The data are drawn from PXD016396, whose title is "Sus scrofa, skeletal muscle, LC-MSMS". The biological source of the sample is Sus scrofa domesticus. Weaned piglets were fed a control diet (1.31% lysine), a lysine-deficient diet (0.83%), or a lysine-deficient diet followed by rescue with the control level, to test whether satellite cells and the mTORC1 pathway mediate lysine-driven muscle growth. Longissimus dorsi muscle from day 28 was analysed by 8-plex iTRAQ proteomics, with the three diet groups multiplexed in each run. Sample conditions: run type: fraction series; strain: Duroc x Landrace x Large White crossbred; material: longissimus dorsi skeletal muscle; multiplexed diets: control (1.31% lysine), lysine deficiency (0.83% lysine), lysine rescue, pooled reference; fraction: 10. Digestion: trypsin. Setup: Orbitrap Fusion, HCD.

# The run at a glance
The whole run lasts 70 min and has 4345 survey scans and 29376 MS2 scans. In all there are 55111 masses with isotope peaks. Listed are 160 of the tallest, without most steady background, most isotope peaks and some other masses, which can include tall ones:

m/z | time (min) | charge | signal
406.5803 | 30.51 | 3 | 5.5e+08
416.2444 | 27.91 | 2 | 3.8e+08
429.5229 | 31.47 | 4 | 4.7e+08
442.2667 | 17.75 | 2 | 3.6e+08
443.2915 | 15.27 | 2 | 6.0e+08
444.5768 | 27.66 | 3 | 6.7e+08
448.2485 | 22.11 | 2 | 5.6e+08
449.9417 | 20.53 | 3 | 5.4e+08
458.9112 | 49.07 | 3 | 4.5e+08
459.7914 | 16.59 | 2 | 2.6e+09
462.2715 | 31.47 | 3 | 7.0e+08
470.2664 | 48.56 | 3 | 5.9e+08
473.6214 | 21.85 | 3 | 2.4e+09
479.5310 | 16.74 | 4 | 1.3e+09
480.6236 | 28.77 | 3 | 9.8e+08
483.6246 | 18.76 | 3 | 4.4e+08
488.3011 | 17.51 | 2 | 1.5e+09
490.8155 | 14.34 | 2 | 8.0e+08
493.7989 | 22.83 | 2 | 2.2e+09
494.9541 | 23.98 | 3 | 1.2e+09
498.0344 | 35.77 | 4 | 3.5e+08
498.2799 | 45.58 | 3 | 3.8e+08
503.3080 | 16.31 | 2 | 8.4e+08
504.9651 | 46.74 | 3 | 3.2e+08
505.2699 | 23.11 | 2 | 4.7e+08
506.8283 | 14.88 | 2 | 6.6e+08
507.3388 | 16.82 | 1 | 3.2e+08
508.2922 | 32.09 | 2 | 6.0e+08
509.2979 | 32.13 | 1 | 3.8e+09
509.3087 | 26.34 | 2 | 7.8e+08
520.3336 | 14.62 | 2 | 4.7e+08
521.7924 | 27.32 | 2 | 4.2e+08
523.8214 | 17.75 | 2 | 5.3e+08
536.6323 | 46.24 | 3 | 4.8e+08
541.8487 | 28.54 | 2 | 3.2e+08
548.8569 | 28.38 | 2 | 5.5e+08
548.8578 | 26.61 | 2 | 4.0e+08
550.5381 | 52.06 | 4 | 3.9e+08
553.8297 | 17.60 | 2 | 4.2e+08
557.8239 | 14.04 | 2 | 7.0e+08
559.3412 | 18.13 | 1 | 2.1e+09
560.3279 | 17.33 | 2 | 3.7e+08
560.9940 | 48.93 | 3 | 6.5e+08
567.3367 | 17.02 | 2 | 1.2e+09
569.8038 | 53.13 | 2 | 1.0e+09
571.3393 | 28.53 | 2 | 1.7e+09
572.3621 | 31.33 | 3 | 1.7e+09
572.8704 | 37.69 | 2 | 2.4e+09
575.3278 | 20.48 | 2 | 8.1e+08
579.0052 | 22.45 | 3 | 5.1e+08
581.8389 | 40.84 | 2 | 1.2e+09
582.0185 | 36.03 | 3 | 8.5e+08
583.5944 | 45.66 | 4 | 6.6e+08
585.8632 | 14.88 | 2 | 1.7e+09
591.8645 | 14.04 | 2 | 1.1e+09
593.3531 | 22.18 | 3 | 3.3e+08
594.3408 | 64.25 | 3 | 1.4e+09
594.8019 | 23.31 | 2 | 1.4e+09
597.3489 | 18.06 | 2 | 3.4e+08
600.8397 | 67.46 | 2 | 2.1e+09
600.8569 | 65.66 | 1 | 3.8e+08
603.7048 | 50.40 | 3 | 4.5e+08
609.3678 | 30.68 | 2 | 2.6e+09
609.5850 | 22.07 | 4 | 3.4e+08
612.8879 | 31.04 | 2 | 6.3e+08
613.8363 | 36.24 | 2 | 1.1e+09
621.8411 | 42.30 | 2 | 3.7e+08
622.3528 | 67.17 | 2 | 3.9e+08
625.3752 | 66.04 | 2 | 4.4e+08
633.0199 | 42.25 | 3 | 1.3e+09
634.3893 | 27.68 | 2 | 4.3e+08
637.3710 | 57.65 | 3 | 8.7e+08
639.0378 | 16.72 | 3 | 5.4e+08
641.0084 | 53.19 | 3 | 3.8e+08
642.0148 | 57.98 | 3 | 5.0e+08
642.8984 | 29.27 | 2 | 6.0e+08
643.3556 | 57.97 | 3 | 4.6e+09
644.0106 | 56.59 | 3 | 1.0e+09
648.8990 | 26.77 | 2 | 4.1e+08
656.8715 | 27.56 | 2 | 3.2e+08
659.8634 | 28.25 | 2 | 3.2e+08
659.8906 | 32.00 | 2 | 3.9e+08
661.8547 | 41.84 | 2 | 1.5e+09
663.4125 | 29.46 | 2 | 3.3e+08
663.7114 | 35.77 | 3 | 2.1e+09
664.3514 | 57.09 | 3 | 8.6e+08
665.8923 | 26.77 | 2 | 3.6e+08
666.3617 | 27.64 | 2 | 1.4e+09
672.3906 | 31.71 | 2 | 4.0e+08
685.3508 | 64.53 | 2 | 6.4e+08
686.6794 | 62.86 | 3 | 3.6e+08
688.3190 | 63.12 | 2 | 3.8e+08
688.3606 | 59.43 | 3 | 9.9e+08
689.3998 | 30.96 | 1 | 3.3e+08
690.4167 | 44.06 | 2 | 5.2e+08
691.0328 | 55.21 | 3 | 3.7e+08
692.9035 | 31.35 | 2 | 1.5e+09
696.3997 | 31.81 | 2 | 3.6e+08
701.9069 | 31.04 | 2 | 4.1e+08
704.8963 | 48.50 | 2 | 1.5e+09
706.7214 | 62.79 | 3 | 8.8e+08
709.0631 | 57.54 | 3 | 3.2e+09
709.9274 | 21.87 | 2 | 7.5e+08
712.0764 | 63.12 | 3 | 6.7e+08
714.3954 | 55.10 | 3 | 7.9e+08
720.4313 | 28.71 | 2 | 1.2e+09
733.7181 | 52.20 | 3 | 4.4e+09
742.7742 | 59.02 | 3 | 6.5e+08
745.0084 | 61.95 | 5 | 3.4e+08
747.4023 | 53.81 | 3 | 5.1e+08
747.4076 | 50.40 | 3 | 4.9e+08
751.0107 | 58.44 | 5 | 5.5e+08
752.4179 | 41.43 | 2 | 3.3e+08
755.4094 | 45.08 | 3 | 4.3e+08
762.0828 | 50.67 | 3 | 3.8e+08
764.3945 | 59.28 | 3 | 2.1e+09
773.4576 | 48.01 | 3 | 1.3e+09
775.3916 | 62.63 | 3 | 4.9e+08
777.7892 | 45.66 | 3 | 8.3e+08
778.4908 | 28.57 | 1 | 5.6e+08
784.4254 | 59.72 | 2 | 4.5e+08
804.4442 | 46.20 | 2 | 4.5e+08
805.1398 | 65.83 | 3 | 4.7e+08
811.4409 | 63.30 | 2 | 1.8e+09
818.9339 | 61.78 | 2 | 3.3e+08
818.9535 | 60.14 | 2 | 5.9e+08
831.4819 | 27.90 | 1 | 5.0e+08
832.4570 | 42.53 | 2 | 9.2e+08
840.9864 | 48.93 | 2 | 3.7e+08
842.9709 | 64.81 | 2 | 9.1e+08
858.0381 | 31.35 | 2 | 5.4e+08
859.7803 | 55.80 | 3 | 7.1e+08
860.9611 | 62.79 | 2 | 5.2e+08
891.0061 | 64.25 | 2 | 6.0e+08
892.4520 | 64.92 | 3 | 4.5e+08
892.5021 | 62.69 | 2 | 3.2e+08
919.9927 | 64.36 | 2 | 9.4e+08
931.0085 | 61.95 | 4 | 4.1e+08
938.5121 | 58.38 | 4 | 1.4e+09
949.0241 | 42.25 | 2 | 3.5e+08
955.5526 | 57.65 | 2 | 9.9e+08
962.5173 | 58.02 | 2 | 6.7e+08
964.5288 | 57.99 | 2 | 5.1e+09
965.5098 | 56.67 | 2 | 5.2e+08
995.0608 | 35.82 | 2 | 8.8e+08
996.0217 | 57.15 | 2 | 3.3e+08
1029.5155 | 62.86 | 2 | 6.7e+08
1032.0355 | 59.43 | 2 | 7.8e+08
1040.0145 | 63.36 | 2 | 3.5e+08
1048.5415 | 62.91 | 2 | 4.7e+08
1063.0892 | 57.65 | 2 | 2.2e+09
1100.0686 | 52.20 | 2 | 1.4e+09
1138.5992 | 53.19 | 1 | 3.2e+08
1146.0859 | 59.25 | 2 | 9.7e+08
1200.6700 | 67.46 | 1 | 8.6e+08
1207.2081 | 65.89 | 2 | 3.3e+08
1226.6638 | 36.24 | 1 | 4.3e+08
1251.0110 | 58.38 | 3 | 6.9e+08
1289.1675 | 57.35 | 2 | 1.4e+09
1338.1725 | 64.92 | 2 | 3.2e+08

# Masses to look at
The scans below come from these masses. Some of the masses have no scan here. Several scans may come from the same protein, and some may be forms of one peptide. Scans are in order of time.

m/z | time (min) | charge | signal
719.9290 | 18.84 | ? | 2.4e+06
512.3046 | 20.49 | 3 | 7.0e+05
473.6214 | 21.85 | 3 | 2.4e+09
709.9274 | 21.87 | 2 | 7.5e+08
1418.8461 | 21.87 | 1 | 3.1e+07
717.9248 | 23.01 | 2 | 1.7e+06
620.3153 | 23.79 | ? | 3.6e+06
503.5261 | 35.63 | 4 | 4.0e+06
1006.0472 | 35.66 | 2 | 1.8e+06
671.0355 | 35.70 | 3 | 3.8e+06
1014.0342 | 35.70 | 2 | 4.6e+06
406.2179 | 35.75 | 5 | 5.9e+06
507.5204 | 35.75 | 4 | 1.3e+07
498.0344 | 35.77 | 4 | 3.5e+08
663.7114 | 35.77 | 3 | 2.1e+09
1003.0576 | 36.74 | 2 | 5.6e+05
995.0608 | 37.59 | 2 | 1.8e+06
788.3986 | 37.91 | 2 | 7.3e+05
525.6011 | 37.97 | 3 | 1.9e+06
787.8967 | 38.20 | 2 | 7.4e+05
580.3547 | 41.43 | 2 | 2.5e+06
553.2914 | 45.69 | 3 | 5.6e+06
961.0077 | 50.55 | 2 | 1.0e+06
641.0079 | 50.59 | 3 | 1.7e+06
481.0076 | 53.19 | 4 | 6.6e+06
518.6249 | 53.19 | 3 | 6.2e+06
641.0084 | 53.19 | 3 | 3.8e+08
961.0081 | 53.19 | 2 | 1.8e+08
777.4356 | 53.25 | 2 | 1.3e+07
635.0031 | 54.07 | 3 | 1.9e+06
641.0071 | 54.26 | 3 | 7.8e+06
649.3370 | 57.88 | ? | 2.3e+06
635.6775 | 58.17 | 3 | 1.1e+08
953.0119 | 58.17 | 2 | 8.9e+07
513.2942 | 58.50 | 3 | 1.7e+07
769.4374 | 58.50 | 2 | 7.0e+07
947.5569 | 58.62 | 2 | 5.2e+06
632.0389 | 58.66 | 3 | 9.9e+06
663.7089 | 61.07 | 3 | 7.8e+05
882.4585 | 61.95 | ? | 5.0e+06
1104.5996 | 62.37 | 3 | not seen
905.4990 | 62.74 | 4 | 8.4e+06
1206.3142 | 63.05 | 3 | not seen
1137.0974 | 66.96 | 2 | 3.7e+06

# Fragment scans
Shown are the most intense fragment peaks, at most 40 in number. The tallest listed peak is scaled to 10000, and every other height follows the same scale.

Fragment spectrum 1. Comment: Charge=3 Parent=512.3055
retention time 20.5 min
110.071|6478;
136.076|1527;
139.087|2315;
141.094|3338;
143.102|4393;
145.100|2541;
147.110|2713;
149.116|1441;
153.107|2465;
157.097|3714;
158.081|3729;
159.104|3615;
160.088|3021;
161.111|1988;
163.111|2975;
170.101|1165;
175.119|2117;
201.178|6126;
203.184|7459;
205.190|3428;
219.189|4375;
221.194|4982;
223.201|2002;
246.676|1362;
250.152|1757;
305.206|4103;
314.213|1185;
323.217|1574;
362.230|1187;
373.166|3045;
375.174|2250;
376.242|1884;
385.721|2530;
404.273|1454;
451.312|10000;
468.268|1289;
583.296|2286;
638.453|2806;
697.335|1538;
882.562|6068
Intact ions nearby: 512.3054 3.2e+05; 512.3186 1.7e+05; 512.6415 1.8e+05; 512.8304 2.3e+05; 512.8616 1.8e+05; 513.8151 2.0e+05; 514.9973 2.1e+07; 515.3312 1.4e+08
Peak identities: none made
Peptide: no reliable match

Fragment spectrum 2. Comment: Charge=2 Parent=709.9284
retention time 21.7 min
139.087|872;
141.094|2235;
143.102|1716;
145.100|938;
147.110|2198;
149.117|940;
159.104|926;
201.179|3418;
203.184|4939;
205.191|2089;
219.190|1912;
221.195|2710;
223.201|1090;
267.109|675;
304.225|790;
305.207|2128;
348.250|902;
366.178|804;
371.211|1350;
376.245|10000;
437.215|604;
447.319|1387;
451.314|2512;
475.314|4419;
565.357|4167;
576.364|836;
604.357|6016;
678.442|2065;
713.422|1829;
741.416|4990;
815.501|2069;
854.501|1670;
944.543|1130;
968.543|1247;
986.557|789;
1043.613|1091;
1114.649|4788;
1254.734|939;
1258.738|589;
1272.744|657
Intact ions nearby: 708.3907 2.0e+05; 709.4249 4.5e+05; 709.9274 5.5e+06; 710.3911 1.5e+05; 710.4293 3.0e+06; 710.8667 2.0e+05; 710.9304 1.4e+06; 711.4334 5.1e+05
Peak identities:
451.314,y1
565.357,y2
678.442,y3
815.501,y4
944.543,y5
1043.613,y6
376.245,b1
475.314,b2
604.357,b3
741.416,b4
371.211,b4 2+
854.501,b5
968.543,b6
348.250,a1
447.319,a2
576.364,a3
713.422,a4
267.109,internal-EH
366.178,internal-VEH
Peptide: [+304.2054]-AVEHINK[+304.2054] (99%)
From: Beta-enolase (ENO3, Q1KYT0)

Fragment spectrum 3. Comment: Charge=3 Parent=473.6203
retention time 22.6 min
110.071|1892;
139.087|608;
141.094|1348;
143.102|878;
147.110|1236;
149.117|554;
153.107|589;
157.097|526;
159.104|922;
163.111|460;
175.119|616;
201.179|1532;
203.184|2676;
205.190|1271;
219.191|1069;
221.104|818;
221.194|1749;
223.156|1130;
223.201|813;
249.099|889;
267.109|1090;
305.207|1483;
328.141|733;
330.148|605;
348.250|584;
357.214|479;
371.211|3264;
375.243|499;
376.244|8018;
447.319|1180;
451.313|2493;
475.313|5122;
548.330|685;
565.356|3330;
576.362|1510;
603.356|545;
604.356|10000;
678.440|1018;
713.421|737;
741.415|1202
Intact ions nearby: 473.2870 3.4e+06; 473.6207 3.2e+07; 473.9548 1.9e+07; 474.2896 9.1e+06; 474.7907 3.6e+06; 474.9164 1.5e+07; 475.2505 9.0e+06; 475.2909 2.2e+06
Same neutral mass as scan 2, in a different charge state. Shared peaks include scan 2's b1, b2, b3, b4, b4 2+, y1, y2 and y3.
Peak identities:
451.313,y1
565.356,y2
678.440,y3
376.244,b1
475.313,b2
604.356,b3
741.415,b4
371.211,b4 2+
548.330,y2-NH3
348.250,a1
447.319,a2
576.362,a3
713.421,a4
249.099,internal-EH-H2O
267.109,internal-EH
110.071,imm(H)
Peptide: [+304.2054]-AVEHINK[+304.2054] (99%)
From: Beta-enolase (ENO3, Q1KYT0)

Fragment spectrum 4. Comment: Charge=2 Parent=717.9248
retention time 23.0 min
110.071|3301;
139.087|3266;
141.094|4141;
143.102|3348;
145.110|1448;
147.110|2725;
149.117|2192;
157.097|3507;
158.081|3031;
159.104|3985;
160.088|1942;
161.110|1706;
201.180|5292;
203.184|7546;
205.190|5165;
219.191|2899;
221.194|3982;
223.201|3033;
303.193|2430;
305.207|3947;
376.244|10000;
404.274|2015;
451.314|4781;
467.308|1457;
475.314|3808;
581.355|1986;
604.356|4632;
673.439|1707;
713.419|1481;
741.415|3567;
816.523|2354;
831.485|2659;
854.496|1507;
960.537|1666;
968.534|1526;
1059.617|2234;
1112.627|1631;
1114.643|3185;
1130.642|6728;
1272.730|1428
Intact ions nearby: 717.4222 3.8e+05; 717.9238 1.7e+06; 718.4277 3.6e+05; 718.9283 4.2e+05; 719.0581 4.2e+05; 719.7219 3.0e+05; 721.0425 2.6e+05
Peak identities: none made
Peptide: no confident match

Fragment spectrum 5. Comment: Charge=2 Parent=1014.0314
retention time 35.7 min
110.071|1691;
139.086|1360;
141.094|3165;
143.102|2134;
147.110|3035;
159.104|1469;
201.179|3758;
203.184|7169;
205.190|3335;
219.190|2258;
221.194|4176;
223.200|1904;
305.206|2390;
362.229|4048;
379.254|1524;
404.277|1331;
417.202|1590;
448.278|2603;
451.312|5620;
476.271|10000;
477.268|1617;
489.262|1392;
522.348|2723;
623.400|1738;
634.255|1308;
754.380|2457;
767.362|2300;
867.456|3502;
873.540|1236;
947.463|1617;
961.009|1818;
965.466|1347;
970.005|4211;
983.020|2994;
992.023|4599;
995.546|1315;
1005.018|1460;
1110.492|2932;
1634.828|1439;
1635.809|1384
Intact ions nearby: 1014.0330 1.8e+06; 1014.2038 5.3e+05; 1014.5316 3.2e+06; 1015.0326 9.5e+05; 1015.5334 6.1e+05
Peak identities:
451.312,y1
522.348,y2
623.400,y3
873.540,y5
362.229,b1
476.271,b2
448.278,a2
1005.018,prec-H2O 2+
110.071,imm(H)
305.206,cleaved tag
Peptide: [+304.2054]-GNPTVEVDLHTAK[+304.2054] plus a calcium ion in place of two protons (+37.947 Da), site not determined (90%)
From: Beta-enolase (ENO3, Q1KYT0)

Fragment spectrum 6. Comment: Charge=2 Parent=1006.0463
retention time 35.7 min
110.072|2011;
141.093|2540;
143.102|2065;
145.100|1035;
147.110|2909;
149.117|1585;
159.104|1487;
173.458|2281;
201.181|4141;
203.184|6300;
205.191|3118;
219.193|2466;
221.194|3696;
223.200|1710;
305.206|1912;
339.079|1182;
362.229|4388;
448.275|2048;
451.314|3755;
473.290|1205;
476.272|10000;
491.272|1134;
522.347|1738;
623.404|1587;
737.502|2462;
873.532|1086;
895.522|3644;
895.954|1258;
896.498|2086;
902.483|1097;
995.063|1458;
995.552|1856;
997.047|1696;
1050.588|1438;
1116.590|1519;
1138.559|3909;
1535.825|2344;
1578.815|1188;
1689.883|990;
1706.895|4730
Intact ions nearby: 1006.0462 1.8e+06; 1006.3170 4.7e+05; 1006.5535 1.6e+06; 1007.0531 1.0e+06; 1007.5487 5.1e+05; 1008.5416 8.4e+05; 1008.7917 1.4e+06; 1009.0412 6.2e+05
Compared with scan 5, this peptide measures about 15.97 Da lighter. Recurring here: that scan's b1, b2, y1, y2, y3 and y5.
Peak identities:
451.314,y1
522.347,y2
623.404,y3
873.532,y5
1535.825,y11
362.229,b1
476.272,b2
902.483,b6
1138.559,b8
448.275,a2
997.047,prec-H2O 2+
110.072,imm(H)
Peptide: [+304.2054]-GNPTVEVDLHTAK[+304.2054] plus a sodium ion in place of a proton (+21.982 Da), site not determined (90%)
From: Beta-enolase (ENO3, Q1KYT0)

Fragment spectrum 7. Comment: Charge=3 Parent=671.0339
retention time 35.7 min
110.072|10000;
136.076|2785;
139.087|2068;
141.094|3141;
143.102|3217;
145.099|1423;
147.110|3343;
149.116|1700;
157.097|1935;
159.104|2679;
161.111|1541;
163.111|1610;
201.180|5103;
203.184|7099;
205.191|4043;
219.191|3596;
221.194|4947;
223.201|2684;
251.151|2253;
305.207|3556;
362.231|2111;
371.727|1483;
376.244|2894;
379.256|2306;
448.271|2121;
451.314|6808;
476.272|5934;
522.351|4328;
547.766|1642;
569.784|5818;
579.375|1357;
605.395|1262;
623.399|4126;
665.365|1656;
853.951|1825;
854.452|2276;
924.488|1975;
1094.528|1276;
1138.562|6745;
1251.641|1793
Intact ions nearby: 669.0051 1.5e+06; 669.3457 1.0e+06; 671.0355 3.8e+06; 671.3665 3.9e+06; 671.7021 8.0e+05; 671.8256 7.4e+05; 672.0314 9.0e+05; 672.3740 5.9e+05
The same neutral mass as scan 6, in a different charge state and at about the same time. A modification may sit on another residue here, which would move the fragments between the two sites. Recurring here: that scan's b1, b2, b8, y1, y2 and y3.
Peak identities:
451.314,y1
522.351,y2
623.399,y3
362.231,b1
476.272,b2
1138.562,b8
1251.641,b9
605.395,y3-H2O
371.727,y4-H2O 2+
665.365,prec-NH3 3+
110.072,imm(H)
Peptide: [+304.2054]-GNPTVEVDLHTAK[+304.2054] plus a sodium ion in place of a proton (+21.982 Da), site not determined (90%)
From: Beta-enolase (ENO3, Q1KYT0)

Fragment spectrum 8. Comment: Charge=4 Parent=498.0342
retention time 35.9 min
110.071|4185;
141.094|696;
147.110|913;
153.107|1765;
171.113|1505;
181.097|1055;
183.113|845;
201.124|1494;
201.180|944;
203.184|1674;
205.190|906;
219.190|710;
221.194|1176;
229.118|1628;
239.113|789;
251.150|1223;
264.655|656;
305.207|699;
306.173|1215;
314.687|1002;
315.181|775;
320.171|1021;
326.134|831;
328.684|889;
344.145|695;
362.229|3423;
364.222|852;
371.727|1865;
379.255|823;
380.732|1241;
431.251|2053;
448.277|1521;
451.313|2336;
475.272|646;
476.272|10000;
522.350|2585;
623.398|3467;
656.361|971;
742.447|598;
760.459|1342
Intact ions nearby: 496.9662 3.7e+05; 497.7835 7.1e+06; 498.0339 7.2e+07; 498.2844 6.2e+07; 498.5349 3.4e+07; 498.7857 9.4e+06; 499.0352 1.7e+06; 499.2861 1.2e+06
Relative to scan 6, the neutral mass is about 21.97 Da lighter. The peaks in common include that scan's b1, b2, y1, y2 and y3.
Peak identities:
451.313,y1
522.350,y2
623.398,y3
760.459,y4
380.732,y4 2+
362.229,b1
476.272,b2
742.447,y4-H2O
371.727,y4-H2O 2+
656.361,b4-H2O
448.277,a2
239.113,internal-HT
110.071,imm(H)
305.207,cleaved tag
Peptide: [+304.2054]-GNPTVEVDLHTAK[+304.2054] (99%)
From: Beta-enolase (ENO3, Q1KYT0)

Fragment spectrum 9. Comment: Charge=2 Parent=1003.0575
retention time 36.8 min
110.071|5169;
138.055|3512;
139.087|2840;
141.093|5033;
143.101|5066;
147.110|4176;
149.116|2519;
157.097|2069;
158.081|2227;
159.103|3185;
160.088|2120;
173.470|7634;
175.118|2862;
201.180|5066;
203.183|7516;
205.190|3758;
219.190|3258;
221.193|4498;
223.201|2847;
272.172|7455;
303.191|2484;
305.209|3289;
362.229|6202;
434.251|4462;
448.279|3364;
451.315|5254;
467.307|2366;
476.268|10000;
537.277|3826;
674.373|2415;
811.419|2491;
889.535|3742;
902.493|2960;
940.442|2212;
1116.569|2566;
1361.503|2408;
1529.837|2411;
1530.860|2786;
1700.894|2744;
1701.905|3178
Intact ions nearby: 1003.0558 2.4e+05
Compared with scan 8, this peptide measures about 15.99 Da heavier. The peaks in common include scan 8's b1, b2 and y1.
Peak identities:
451.315,y1
889.535,y5
1529.837,y11
362.229,b1
476.268,b2
674.373,b4
902.493,b6
1116.569,b8
448.279,a2
110.071,imm(H)
305.209,cleaved tag
Peptide: [+304.2054]-GNPTVEVDLH[+15.9949]TAK[+304.2054] (65%)
From: Beta-enolase (ENO3, Q1KYT0), if the peptide is right

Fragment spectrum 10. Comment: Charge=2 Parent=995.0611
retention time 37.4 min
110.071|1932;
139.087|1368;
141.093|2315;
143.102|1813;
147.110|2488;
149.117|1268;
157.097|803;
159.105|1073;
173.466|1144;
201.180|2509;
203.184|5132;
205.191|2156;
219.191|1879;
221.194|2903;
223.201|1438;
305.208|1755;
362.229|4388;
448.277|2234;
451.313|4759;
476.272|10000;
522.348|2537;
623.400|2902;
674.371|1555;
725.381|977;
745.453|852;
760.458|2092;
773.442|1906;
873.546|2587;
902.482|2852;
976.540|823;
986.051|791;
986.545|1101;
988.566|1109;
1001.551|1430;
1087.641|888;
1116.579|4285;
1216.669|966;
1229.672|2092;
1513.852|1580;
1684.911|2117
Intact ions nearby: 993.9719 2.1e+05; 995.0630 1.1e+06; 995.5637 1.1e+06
Same neutral mass as scan 8, at another charge. The peaks in common include scan 8's b1, b2, y1, y2, y3 and y4.
Peak identities:
451.313,y1
522.348,y2
623.400,y3
760.458,y4
873.546,y5
988.566,y6
1087.641,y7
1216.669,y8
1513.852,y11
362.229,b1
476.272,b2
674.371,b4
773.442,b5
902.482,b6
1001.551,b7
1116.579,b8
1229.672,b9
725.381,b11-H2O 2+
448.277,a2
986.051,prec-H2O 2+
986.545,prec-NH3 2+
110.071,imm(H)
305.208,cleaved tag
Peptide: [+304.2054]-GNPTVEVDLHTAK[+304.2054] (99%)
From: Beta-enolase (ENO3, Q1KYT0)

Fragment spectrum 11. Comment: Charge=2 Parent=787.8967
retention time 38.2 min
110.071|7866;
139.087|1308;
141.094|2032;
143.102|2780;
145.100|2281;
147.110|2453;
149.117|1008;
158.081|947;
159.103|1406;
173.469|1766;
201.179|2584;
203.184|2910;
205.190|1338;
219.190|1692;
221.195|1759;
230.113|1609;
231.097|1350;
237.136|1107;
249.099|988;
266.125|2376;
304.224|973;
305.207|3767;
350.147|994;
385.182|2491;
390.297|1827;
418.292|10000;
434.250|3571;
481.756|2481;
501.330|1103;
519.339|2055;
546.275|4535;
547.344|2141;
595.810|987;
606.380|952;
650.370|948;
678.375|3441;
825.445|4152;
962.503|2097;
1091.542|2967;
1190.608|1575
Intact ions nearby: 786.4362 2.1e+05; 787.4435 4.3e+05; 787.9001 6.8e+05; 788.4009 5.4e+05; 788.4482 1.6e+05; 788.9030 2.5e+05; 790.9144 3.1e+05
Peak identities:
385.182,y3
434.250,b1
547.344,b2
678.375,b3
825.445,b4
962.503,b5
481.756,b5 2+
1091.542,b6
546.275,b6 2+
1190.608,b7
595.810,b7 2+
230.113,y2-H2O
231.097,y2-NH3
519.339,a2
237.136,internal-VH
266.125,internal-HQ
110.071,imm(H)
Peptide: [+304.2054]-ELMFHEVHQT (99%)
From: Coenzyme Q10A (COQ10A, A0A8D1P408)

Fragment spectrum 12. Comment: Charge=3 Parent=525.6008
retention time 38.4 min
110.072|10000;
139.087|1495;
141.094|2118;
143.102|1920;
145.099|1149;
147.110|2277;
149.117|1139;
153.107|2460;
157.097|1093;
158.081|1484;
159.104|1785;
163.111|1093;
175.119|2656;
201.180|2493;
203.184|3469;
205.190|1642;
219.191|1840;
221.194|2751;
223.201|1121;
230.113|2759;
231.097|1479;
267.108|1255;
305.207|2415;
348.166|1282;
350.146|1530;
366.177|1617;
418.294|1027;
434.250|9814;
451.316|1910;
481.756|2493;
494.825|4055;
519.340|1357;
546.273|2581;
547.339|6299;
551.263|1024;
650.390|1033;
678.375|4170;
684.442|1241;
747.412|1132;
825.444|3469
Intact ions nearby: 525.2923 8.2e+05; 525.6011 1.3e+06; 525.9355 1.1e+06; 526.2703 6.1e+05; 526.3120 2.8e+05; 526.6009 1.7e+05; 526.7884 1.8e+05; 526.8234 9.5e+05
Same neutral mass as scan 11, at another charge and at about the same time. The peaks in common include that scan's b1, b2, b3, b4, b5 2+ and b6 2+.
Peak identities:
434.250,b1
547.339,b2
678.375,b3
825.444,b4
481.756,b5 2+
546.273,b6 2+
230.113,y2-H2O
231.097,y2-NH3
519.340,a2
650.390,a3
267.108,internal-HE
348.166,internal-HEV-H2O
366.177,internal-HEV
110.072,imm(H)
Peptide: [+304.2054]-ELMFHEVHQT (99%)
From: Coenzyme Q10A (COQ10A, A0A8D1P408)

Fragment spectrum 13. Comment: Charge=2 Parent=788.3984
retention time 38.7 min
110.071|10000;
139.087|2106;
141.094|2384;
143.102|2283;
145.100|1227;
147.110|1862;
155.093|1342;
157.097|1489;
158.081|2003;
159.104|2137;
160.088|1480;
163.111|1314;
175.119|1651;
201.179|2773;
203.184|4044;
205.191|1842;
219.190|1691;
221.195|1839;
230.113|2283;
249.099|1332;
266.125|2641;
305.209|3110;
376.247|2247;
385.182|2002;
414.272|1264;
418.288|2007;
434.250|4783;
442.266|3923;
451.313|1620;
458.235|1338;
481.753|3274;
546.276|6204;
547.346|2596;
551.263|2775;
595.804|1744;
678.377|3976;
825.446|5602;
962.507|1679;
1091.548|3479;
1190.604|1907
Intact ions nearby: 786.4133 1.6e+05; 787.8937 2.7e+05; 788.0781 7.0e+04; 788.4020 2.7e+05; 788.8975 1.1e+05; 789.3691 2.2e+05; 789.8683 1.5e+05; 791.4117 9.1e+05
Peak identities:
385.182,y3
434.250,b1
547.346,b2
678.377,b3
825.446,b4
962.507,b5
481.753,b5 2+
1091.548,b6
546.276,b6 2+
1190.604,b7
595.804,b7 2+
230.113,y2-H2O
266.125,internal-HQ
110.071,imm(H)
305.209,cleaved tag
Peptide: [+304.2054]-ELMFHEVHQT picked at isotope +1 (99%)
From: Coenzyme Q10A (COQ10A, A0A8D1P408)

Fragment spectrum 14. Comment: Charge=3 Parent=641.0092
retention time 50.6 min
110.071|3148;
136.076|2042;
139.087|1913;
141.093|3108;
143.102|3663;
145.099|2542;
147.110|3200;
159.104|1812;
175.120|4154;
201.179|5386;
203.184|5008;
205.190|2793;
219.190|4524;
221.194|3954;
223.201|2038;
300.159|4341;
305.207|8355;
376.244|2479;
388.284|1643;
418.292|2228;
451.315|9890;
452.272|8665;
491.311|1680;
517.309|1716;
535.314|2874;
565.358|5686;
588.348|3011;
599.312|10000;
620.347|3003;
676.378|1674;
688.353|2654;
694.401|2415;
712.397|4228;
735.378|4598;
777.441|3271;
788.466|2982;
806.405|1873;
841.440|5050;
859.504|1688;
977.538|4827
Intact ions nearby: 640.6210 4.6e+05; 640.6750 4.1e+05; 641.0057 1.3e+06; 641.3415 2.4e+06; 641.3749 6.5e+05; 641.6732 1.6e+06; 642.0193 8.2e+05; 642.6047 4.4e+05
Peak identities:
451.315,y1
565.358,y2
694.401,y3
735.378,y10 2+
452.272,b1
599.312,b2
712.397,b3
841.440,b4
777.441,y4-H2O
535.314,b2-CH4SO
Peptide: [+304.2054]-FM[+15.9949]IELDGTENK[+304.2054] (99%)
From: Beta-enolase (ENO3, Q1KYT0)

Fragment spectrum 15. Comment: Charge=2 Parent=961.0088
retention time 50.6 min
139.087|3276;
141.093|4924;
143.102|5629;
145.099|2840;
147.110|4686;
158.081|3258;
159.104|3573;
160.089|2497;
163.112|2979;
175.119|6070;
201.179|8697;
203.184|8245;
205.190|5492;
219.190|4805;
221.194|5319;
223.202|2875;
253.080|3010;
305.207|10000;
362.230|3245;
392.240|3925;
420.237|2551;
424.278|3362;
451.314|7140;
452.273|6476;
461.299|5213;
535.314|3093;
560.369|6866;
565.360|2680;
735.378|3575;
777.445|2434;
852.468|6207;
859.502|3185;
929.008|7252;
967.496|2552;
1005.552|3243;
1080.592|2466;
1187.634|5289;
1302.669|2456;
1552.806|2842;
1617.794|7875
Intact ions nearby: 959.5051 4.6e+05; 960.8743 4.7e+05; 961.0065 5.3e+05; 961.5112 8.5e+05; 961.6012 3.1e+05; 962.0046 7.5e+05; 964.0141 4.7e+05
The same neutral mass as scan 14, at another charge and at about the same time. Shared peaks include scan 14's b1, y1, y2 and y10 2+.
Peak identities:
451.314,y1
565.360,y2
852.468,y5
967.496,y6
1080.592,y7
735.378,y10 2+
452.273,b1
777.445,y4-H2O
535.314,b2-CH4SO
1005.552,b6-CH4SO
424.278,a1
929.008,prec-CH4SO 2+
Peptide: [+304.2054]-FM[+15.9949]IELDGTENK[+304.2054] (99%)
From: Beta-enolase (ENO3, Q1KYT0)

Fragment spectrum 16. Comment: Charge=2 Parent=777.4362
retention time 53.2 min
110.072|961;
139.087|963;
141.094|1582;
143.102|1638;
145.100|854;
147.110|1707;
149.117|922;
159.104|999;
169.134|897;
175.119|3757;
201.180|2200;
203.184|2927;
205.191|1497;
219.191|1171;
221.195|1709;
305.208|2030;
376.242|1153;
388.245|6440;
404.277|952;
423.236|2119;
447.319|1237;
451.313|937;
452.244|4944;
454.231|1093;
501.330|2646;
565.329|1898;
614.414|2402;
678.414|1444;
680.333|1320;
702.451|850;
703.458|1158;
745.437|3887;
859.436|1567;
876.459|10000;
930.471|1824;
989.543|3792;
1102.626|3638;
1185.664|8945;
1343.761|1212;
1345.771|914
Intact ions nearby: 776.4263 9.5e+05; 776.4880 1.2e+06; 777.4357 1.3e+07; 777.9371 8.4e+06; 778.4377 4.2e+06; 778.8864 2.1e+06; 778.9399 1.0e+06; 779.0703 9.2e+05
Peak identities:
175.119,y1
423.236,y3
680.333,y6
876.459,y8
989.543,y9
1102.626,y10
452.244,b1
565.329,b2
678.414,b3
859.436,y8-NH3
614.414,b3-CH4SO
745.437,prec-CH4SO 2+
454.231,internal-PVGAE
Peptide: [+304.2054]-M[+15.9949]ILPVGAETFR (99%)
From: a variant or close relative of Beta-enolase (ENO3, Q1KYT0)

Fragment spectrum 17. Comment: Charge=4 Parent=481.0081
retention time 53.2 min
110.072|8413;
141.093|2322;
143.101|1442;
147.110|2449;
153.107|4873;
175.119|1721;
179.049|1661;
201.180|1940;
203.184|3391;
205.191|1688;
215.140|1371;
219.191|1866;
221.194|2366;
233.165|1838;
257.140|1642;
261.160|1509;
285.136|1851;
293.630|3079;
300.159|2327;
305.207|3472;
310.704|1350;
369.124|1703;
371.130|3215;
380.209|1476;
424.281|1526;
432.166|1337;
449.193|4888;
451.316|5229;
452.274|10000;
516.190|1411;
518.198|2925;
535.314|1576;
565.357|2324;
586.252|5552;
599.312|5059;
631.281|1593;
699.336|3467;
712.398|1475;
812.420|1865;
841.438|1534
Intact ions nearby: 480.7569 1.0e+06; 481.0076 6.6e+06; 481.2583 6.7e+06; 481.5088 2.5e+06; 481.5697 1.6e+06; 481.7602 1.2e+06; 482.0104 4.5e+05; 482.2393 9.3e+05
The same neutral mass as scan 15, in a different charge state, but 3 min later. Shared peaks include that scan's b1, y1 and y2.
Peak identities:
451.316,y1
565.357,y2
452.274,b1
599.312,b2
712.398,b3
841.438,b4
535.314,b2-CH4SO
424.281,a1
Peptide: [+304.2054]-FM[+15.9949]IELDGTENK[+304.2054] (99%)
From: Beta-enolase (ENO3, Q1KYT0)

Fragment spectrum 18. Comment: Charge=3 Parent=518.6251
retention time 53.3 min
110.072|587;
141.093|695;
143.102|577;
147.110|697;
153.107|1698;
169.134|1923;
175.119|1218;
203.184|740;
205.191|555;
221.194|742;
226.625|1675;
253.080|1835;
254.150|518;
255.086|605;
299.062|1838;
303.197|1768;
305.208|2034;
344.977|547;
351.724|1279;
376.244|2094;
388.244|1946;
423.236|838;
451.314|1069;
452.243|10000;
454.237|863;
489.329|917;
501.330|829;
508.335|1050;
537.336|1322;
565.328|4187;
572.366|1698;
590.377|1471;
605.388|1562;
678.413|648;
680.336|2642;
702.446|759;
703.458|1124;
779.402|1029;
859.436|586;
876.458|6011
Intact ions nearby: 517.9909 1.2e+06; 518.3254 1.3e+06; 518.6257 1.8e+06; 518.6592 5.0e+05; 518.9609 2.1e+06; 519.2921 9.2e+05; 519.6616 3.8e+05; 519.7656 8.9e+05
The same neutral mass as scan 16, at another charge and at about the same time. Recurring here: that scan's b1, b2, b3, y1, y3, y6 and y8.
Peak identities:
175.119,y1
423.236,y3
680.336,y6
779.402,y7
876.458,y8
452.243,b1
565.328,b2
678.413,b3
859.436,y8-NH3
501.330,b2-CH4SO
537.336,a2
254.150,internal-PVG
Peptide: [+304.2054]-M[+15.9949]ILPVGAETFR (99%)
From: a variant or close relative of Beta-enolase (ENO3, Q1KYT0)

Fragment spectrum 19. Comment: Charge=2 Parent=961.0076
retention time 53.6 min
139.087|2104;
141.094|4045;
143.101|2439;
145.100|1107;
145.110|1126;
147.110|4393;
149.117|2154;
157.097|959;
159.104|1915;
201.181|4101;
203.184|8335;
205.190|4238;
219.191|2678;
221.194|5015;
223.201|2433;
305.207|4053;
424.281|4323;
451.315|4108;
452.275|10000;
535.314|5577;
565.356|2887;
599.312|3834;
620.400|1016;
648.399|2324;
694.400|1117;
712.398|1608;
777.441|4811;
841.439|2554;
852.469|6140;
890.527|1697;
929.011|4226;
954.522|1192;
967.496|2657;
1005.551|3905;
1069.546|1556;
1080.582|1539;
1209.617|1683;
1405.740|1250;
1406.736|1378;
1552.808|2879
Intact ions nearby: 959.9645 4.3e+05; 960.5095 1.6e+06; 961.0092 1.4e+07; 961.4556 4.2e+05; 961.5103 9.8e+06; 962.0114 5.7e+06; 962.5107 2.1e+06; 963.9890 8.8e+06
Same precursor as scan 15, but 3 min later. Shared peaks include scan 15's b1, y1, y2, y5, y6 and y7.
Peak identities:
451.315,y1
565.356,y2
694.400,y3
852.469,y5
967.496,y6
1080.582,y7
1209.617,y8
452.275,b1
599.312,b2
712.398,b3
841.439,b4
954.522,b5
1069.546,b6
777.441,y4-H2O
1405.740,y10-CH4SO
535.314,b2-CH4SO
648.399,b3-CH4SO
890.527,b5-CH4SO
1005.551,b6-CH4SO
424.281,a1
929.011,prec-CH4SO 2+
1406.736,y10-CH4SO 13C
Peptide: [+304.2054]-FM[+15.9949]IELDGTENK[+304.2054] (99%)
From: Beta-enolase (ENO3, Q1KYT0)

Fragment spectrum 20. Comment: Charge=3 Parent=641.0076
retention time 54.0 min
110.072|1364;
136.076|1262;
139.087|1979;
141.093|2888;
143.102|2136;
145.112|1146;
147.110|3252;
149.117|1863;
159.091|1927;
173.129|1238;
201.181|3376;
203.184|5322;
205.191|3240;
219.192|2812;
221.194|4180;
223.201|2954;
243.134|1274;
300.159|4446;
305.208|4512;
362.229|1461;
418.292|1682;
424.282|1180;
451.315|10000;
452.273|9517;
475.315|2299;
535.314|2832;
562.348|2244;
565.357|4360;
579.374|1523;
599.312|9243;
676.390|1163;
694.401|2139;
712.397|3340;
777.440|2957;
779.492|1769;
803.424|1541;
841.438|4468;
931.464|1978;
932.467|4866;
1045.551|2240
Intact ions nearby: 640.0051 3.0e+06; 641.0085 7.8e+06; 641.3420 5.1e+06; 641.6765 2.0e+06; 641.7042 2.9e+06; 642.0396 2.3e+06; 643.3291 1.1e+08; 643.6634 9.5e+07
The same neutral mass as scan 19, in a different charge state and at about the same time. Recurring here: that scan's b1, b2, b3, b4, y1, y2 and y3.
Peak identities:
451.315,y1
565.357,y2
694.401,y3
452.273,b1
599.312,b2
712.397,b3
841.438,b4
676.390,y3-H2O
777.440,y4-H2O
535.314,b2-CH4SO
424.282,a1
Peptide: [+304.2054]-FM[+15.9949]IELDGTENK[+304.2054] (99%)
From: Beta-enolase (ENO3, Q1KYT0)

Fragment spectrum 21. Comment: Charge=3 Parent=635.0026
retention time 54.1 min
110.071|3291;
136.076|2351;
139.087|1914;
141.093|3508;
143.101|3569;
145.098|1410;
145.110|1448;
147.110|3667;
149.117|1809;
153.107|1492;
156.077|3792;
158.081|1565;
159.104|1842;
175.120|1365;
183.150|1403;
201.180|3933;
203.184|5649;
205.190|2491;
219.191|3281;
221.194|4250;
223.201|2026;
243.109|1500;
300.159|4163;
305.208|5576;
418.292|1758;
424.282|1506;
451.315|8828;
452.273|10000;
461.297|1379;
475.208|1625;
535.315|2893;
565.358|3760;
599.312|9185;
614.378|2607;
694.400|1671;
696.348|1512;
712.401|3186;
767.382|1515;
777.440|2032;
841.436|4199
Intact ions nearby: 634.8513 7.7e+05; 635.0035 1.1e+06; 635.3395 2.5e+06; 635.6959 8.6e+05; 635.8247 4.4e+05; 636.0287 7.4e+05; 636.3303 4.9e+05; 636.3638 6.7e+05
Peak identities:
451.315,y1
565.358,y2
694.400,y3
777.440,y4
452.273,b1
599.312,b2
712.401,b3
841.436,b4
535.315,b2-CH4SO
424.282,a1
Peptide: [+304.2054]-FM[+15.9949]IELDGT[-18.0106]ENK[+304.2054] (45%); else [+304.2054]-FM[+15.9949]IELD[-18.0106]GTENK[+304.2054] (35%); else [+304.2054]-FM[+15.9949]IELDGTE[-18.0106]NK[+304.2054] (5%)
Too few site-determining ions to place the modification firmly.
From: Beta-enolase (ENO3, Q1KYT0)

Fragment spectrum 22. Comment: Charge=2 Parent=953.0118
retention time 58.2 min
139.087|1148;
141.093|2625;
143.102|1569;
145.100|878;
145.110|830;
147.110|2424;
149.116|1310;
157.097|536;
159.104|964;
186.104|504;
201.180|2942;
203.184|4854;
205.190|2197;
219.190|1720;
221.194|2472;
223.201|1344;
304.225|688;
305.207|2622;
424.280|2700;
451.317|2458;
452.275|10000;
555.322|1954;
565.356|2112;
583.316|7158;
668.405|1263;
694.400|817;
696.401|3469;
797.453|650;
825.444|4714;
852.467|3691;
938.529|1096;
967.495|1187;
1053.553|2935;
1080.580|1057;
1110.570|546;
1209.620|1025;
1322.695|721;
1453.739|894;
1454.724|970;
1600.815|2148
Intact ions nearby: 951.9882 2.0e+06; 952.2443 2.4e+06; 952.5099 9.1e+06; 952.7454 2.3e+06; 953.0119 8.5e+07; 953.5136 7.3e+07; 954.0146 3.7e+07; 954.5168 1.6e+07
Compared with scan 19, the neutral mass is about 15.99 Da lighter. Shared peaks include scan 19's b1, y1, y2, y3, y5, y6, y7 and y8. Shifted by that mass: that scan's b2 to 583.316, b3 to 696.401, b4 to 825.444, b5 to 938.529, b6 to 1053.553.
Peak identities:
451.317,y1
565.356,y2
694.400,y3
852.467,y5
967.495,y6
1080.580,y7
1209.620,y8
1322.695,y9
1453.739,y10
452.275,b1
583.316,b2
696.401,b3
825.444,b4
938.529,b5
1053.553,b6
1110.570,b7
1454.724,b10
424.280,a1
555.322,a2
668.405,a3
797.453,a4
Peptide: [+304.2054]-FMIELDGTENK[+304.2054] (99%)
From: Beta-enolase (ENO3, Q1KYT0)

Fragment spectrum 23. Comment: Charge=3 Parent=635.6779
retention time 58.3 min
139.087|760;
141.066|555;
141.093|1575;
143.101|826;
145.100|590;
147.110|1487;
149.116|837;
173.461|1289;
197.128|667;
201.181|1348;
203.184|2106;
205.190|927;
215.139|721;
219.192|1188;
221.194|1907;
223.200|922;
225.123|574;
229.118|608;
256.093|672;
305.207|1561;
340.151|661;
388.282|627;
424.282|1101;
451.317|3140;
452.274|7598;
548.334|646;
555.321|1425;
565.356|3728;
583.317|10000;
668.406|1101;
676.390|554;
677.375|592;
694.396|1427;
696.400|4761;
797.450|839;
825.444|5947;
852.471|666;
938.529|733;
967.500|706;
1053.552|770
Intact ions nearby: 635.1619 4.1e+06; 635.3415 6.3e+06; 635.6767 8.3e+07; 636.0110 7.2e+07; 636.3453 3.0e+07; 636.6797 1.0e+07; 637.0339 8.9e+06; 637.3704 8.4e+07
Same neutral mass as scan 22, in a different charge state and at about the same time. Recurring here: scan 22's b4, b5, b6, y1, y2, y3, y5 and y6.
Peak identities:
451.317,y1
565.356,y2
694.396,y3
852.471,y5
967.500,y6
452.274,b1
583.317,b2
696.400,b3
825.444,b4
938.529,b5
1053.552,b6
548.334,y2-NH3
676.390,y3-H2O
677.375,y3-NH3
424.282,a1
555.321,a2
668.406,a3
797.450,a4
229.118,internal-LD
Peptide: [+304.2054]-FMIELDGTENK[+304.2054] (99%)
From: Beta-enolase (ENO3, Q1KYT0)

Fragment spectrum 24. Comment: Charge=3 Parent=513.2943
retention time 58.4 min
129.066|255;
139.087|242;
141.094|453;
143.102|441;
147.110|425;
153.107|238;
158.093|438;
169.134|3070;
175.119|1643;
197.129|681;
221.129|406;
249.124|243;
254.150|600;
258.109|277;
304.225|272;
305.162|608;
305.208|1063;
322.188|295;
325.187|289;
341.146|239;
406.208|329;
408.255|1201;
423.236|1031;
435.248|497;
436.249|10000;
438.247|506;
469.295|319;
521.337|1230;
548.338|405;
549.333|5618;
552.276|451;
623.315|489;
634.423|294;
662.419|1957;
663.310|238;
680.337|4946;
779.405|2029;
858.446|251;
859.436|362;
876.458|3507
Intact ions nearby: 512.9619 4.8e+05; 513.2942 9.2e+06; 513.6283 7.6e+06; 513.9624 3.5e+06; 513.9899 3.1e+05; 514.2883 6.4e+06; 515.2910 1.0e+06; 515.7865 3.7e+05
Compared with scan 18, the neutral mass is about 15.99 Da lighter. The peaks in common include that scan's y1, y3, y6, y7 and y8. Shifted by that mass: that scan's b1 to 436.249, b2 to 549.333, b3 to 662.419.
Peak identities:
175.119,y1
322.188,y2
423.236,y3
552.276,y4
623.315,y5
680.337,y6
779.405,y7
876.458,y8
436.249,b1
549.333,b2
662.419,b3
158.093,y1-NH3
305.162,y2-NH3
406.208,y3-NH3
663.310,y6-NH3
858.446,y8-H2O
859.436,y8-NH3
408.255,a1
521.337,a2
634.423,a3
129.066,internal-GA
169.134,internal-PV-CO
197.129,internal-PV
221.129,internal-TF-CO
249.124,internal-TF
254.150,internal-PVG
258.109,internal-GAE
325.187,internal-PVGA
Peptide: [+304.2054]-MILPVGAETFR (99%)
From: a variant or close relative of Beta-enolase (ENO3, Q1KYT0)

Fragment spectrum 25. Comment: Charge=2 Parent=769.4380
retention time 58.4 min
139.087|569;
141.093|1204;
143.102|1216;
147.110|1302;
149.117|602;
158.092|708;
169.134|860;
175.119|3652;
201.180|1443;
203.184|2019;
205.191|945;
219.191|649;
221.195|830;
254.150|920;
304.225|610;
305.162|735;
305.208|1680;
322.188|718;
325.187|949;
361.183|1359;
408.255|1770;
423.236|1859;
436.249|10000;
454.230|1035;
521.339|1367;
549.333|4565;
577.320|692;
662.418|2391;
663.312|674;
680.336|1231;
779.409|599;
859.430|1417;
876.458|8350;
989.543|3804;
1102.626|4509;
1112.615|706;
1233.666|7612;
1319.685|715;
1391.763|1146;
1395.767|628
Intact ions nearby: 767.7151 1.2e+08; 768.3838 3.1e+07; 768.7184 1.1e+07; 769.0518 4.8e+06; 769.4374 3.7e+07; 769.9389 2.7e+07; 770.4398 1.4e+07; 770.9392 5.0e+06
Same neutral mass as scan 24, in a different charge state and at about the same time. The peaks in common include scan 24's b2, b3, y1, y2, y3, y6, y7 and y8.
Peak identities:
175.119,y1
322.188,y2
423.236,y3
680.336,y6
779.409,y7
876.458,y8
989.543,y9
1102.626,y10
436.249,b1
549.333,b2
662.418,b3
158.092,y1-NH3
305.162,y2-NH3
663.312,y6-NH3
859.430,y8-NH3
408.255,a1
521.339,a2
254.150,internal-PVG
325.187,internal-PVGA
454.230,internal-PVGAE
Peptide: [+304.2054]-MILPVGAETFR (99%)
From: a variant or close relative of Beta-enolase (ENO3, Q1KYT0)

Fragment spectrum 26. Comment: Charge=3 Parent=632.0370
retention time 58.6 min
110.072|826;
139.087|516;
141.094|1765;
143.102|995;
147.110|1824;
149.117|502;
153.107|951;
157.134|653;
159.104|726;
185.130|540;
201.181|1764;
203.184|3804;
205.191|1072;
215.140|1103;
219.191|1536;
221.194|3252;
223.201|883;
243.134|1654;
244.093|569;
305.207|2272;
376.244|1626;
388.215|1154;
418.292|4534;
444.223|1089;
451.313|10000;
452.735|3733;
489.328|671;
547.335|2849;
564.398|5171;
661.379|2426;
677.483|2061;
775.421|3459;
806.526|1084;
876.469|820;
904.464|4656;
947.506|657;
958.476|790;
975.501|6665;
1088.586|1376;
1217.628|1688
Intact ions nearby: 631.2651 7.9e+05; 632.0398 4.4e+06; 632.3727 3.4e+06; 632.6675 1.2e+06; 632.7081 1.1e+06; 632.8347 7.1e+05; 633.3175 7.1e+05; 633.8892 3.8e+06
Peak identities:
451.313,y1
564.398,y2
677.483,y3
806.526,y4
418.292,b1
547.335,b2
661.379,b3
775.421,b4
904.464,b5
975.501,b6
1088.586,b7
1217.628,b8
958.476,b6-NH3
876.469,a5
947.506,a6
215.140,internal-LE-CO
243.134,internal-LE
244.093,internal-EN
Peptide: [+304.2054]-LENNEALELLK[+304.2054] (99%)
From: Beta-enolase (ENO3, Q1KYT0)

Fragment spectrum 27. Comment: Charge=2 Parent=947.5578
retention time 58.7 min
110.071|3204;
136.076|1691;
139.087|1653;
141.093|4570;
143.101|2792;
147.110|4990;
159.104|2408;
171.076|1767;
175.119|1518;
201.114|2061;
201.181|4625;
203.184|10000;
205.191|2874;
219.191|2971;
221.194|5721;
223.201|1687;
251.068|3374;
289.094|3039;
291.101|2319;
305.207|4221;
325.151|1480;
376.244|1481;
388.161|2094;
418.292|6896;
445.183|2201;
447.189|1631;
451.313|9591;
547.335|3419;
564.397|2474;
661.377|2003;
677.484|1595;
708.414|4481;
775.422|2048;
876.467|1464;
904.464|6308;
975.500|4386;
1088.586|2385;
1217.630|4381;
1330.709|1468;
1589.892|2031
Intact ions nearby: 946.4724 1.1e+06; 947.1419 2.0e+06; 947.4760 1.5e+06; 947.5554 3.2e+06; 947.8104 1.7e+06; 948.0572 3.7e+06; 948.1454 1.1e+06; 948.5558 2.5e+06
Same neutral mass as scan 26, at another charge and at about the same time. Shared peaks include scan 26's b4, b5, b6, b7, b8, y1, y2 and y3.
Peak identities:
451.313,y1
564.397,y2
677.484,y3
418.292,b1
547.335,b2
661.377,b3
775.422,b4
904.464,b5
975.500,b6
1088.586,b7
1217.630,b8
1330.709,b9
876.467,a5
Peptide: [+304.2054]-LENNEALELLK[+304.2054] (99%)
From: Beta-enolase (ENO3, Q1KYT0)

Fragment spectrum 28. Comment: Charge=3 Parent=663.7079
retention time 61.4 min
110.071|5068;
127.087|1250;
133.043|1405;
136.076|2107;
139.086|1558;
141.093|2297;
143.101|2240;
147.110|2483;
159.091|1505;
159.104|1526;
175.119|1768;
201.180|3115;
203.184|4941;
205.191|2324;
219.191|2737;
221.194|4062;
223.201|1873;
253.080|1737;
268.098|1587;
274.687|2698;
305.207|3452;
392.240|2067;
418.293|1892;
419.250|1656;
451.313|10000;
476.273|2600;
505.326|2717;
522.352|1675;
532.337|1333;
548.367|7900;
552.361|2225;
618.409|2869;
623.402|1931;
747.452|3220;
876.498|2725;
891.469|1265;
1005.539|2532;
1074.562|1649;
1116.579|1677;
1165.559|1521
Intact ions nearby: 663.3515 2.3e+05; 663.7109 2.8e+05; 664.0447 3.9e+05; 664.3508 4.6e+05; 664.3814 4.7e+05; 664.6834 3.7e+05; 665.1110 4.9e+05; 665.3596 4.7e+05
The same neutral mass as scan 10, at another charge, but 24 min later. The peaks in common include that scan's b2, b8, y1, y2 and y3.
Peak identities:
451.313,y1
522.352,y2
623.402,y3
476.273,b2
1116.579,b8
505.326,y2-NH3
110.071,imm(H)
Peptide: [+304.2054]-GNPTVEVDLHTAK[+304.2054] (90%)
From: Beta-enolase (ENO3, Q1KYT0)

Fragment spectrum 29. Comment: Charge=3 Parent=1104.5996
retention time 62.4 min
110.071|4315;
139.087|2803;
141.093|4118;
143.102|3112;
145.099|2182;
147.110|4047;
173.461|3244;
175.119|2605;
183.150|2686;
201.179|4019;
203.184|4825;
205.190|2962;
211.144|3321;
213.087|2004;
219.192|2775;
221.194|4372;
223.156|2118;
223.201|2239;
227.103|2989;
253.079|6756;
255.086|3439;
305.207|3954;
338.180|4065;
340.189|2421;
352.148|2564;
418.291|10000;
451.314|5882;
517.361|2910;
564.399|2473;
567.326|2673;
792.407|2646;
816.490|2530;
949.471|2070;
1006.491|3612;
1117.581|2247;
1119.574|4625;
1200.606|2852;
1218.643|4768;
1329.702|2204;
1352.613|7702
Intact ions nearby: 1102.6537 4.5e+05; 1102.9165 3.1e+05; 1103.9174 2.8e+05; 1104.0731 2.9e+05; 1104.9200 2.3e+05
Peak identities:
451.314,y1
792.407,b8
1117.581,b11
1329.702,b13
223.156,a2
110.071,imm(H)
Peptide: HIADLAGNPDLVLPVPAFNVINGGSHAGNK[+304.2054] (60%)
From: Beta-enolase (ENO3, Q1KYT0), if the peptide is right

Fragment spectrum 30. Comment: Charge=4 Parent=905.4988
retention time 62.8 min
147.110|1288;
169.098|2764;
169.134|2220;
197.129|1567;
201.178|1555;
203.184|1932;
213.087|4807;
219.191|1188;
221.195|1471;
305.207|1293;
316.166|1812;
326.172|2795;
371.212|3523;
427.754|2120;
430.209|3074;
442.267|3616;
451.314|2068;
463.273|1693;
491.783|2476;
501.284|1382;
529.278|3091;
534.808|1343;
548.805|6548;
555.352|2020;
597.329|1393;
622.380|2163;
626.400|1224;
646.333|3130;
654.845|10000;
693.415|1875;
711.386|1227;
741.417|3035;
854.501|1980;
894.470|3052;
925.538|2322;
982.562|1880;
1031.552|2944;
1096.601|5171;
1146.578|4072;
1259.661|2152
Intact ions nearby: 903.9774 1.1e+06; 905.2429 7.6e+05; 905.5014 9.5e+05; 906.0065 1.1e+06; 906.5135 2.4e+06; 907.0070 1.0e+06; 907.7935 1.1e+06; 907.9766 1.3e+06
Peak identities:
451.314,y1
622.380,y3
693.415,y4
1031.552,y8
1146.578,y9
1259.661,y10
894.470,y15 2+
442.267,b1
555.352,b2
741.417,b4
371.212,b4 2+
854.501,b5
427.754,b5 2+
925.538,b6
463.273,b6 2+
982.562,b7
491.783,b7 2+
1096.601,b8
548.805,b8 2+
597.329,b9 2+
654.845,b10 2+
711.386,b11 2+
646.333,b10-NH3 2+
169.098,internal-PA
169.134,internal-PV-CO
197.129,internal-PV
213.087,internal-PD
316.166,internal-PAF
326.172,internal-PDL
430.209,internal-PAFN
529.278,internal-PAFNV
Peptide: [+304.2054]-HIADLAGNPDLVLPVPAFNVIN[+0.9840]GGSHAGNK[+304.2054] picked at isotope +2 (90%)
From: Beta-enolase (ENO3, Q1KYT0)

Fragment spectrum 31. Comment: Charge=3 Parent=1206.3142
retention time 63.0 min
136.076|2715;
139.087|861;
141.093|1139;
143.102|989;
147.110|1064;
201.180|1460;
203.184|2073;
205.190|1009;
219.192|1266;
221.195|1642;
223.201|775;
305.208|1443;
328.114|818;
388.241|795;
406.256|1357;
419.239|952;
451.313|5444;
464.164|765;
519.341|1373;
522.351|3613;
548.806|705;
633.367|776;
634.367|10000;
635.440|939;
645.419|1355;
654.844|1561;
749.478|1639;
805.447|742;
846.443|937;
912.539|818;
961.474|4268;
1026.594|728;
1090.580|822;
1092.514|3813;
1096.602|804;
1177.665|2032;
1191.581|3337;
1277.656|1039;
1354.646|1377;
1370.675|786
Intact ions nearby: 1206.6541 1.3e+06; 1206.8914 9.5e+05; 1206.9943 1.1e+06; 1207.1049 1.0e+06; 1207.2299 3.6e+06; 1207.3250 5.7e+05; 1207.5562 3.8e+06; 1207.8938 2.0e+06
Peak identities:
451.313,y1
1096.602,b8
548.806,b8 2+
654.844,b10 2+
Peptide: [+304.2054]-HIADLAGNPDLVLPVPAFNVINGGSHAGN[+0.9840]K[+304.2054] (20%); else [+304.2054]-HIADLAGNPDLVLPVPAFNVIN[+0.9840]GGSHAGNK[+304.2054] (10%)
Too few site-determining ions to place the modification firmly.
From: Beta-enolase (ENO3, Q1KYT0), if the peptide is right

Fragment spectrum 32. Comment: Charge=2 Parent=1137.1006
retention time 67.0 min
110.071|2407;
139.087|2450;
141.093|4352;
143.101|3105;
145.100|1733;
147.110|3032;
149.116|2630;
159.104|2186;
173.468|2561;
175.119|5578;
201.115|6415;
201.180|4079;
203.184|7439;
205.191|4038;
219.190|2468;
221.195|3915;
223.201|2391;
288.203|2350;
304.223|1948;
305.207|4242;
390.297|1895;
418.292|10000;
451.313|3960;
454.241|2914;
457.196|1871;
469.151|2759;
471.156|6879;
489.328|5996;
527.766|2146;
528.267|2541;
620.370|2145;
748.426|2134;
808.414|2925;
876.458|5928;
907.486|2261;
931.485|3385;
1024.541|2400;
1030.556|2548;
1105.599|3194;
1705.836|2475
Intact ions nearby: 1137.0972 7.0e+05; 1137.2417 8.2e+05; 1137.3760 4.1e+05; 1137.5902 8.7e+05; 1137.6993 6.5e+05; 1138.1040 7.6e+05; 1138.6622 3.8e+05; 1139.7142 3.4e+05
Peak identities:
175.119,y1
876.458,y8
418.292,b1
489.328,b2
620.370,b3
748.426,b4
1024.541,b6
390.297,a1
Peptide: [+304.2054]-LAMQEFM[+15.9949]ILPVGAETFR (90%)
From: a variant or close relative of Beta-enolase (ENO3, Q1KYT0)

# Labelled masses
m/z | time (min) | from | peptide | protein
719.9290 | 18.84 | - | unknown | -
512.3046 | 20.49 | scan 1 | unknown | -
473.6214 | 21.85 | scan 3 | [+304.2054]-AVEHINK[+304.2054] | ENO3
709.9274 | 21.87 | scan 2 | [+304.2054]-AVEHINK[+304.2054] | ENO3
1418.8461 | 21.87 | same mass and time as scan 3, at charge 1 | [+304.2054]-AVEHINK[+304.2054] | ENO3
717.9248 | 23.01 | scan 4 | unknown | -
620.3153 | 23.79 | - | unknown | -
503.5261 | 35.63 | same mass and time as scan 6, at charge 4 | [+304.2054]-GNPTVEVDLHTAK[+304.2054] and a sodium ion in place of a proton (+21.982 Da), position not fixed by the fragments | ENO3
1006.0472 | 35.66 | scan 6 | [+304.2054]-GNPTVEVDLHTAK[+304.2054] + a sodium ion in place of a proton (+21.982 Da) (site open) | ENO3
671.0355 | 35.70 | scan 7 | [+304.2054]-GNPTVEVDLHTAK[+304.2054] with a sodium ion in place of a proton (+21.982 Da) (unlocalised) | ENO3
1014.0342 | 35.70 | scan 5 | [+304.2054]-GNPTVEVDLHTAK[+304.2054] and a calcium ion in place of two protons (+37.947 Da), position not fixed by the fragments | ENO3
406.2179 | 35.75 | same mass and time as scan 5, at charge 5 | [+304.2054]-GNPTVEVDLHTAK[+304.2054] plus a calcium ion in place of two protons (+37.947 Da), site not determined | ENO3
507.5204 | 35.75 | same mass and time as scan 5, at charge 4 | [+304.2054]-GNPTVEVDLHTAK[+304.2054] and a calcium ion in place of two protons (+37.947 Da), position not fixed by the fragments | ENO3
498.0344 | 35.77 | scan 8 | [+304.2054]-GNPTVEVDLHTAK[+304.2054] | ENO3
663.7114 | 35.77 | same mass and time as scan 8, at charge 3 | [+304.2054]-GNPTVEVDLHTAK[+304.2054] | ENO3
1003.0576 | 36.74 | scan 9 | [+304.2054]-GNPTVEVDLH[+15.9949]TAK[+304.2054] (uncertain) | ENO3, if the peptide is right
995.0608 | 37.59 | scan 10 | [+304.2054]-GNPTVEVDLHTAK[+304.2054] | ENO3
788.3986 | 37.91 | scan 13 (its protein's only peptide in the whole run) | [+304.2054]-ELMFHEVHQT picked at isotope +1 | COQ10A (rests on one peptide)
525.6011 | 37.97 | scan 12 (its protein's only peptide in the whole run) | [+304.2054]-ELMFHEVHQT | COQ10A (rests on one peptide)
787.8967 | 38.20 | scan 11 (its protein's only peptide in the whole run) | [+304.2054]-ELMFHEVHQT | COQ10A (rests on one peptide)
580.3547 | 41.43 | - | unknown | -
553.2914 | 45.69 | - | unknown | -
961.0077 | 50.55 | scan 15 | [+304.2054]-FM[+15.9949]IELDGTENK[+304.2054] | ENO3
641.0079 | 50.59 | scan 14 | [+304.2054]-FM[+15.9949]IELDGTENK[+304.2054] | ENO3
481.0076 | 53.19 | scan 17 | [+304.2054]-FM[+15.9949]IELDGTENK[+304.2054] | ENO3
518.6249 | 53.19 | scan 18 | [+304.2054]-M[+15.9949]ILPVGAETFR | a variant or close relative of ENO3
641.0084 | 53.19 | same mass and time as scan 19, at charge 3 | [+304.2054]-FM[+15.9949]IELDGTENK[+304.2054] | ENO3
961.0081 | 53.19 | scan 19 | [+304.2054]-FM[+15.9949]IELDGTENK[+304.2054] | ENO3
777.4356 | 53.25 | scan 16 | [+304.2054]-M[+15.9949]ILPVGAETFR | a variant or close relative of ENO3
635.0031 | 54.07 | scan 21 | [+304.2054]-FM[+15.9949]IELDGT[-18.0106]ENK[+304.2054] (site uncertain) | ENO3
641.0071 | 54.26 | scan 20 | [+304.2054]-FM[+15.9949]IELDGTENK[+304.2054] | ENO3
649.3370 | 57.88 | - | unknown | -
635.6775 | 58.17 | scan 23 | [+304.2054]-FMIELDGTENK[+304.2054] | ENO3
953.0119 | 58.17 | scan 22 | [+304.2054]-FMIELDGTENK[+304.2054] | ENO3
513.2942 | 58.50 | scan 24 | [+304.2054]-MILPVGAETFR | a variant or close relative of ENO3
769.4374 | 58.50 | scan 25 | [+304.2054]-MILPVGAETFR | a variant or close relative of ENO3
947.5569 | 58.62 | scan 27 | [+304.2054]-LENNEALELLK[+304.2054] | ENO3
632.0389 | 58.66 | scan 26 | [+304.2054]-LENNEALELLK[+304.2054] | ENO3
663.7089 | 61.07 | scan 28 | [+304.2054]-GNPTVEVDLHTAK[+304.2054] | ENO3
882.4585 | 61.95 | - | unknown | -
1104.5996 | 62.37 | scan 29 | HIADLAGNPDLVLPVPAFNVINGGSHAGNK[+304.2054] (uncertain) | ENO3, if the peptide is right
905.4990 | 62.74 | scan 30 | [+304.2054]-HIADLAGNPDLVLPVPAFNVIN[+0.9840]GGSHAGNK[+304.2054] picked at isotope +2 | ENO3
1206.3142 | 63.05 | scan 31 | [+304.2054]-HIADLAGNPDLVLPVPAFNVINGGSHAGN[+0.9840]K[+304.2054] (only a guess) | ENO3, if the peptide is right
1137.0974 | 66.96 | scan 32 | [+304.2054]-LAMQEFM[+15.9949]ILPVGAETFR | a variant or close relative of ENO3

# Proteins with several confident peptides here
- Scans 2, 3, 5, 6, 7, 8, 10, 14, 15, 16, 17, 18, 19, 20, 21, 22, 23, 24, 25, 26, 27, 28, 30 and 32: 7 peptides of Beta-enolase (ENO3, Q1KYT0) or of its close relatives. Scans 9, 29 and 31 may belong here too.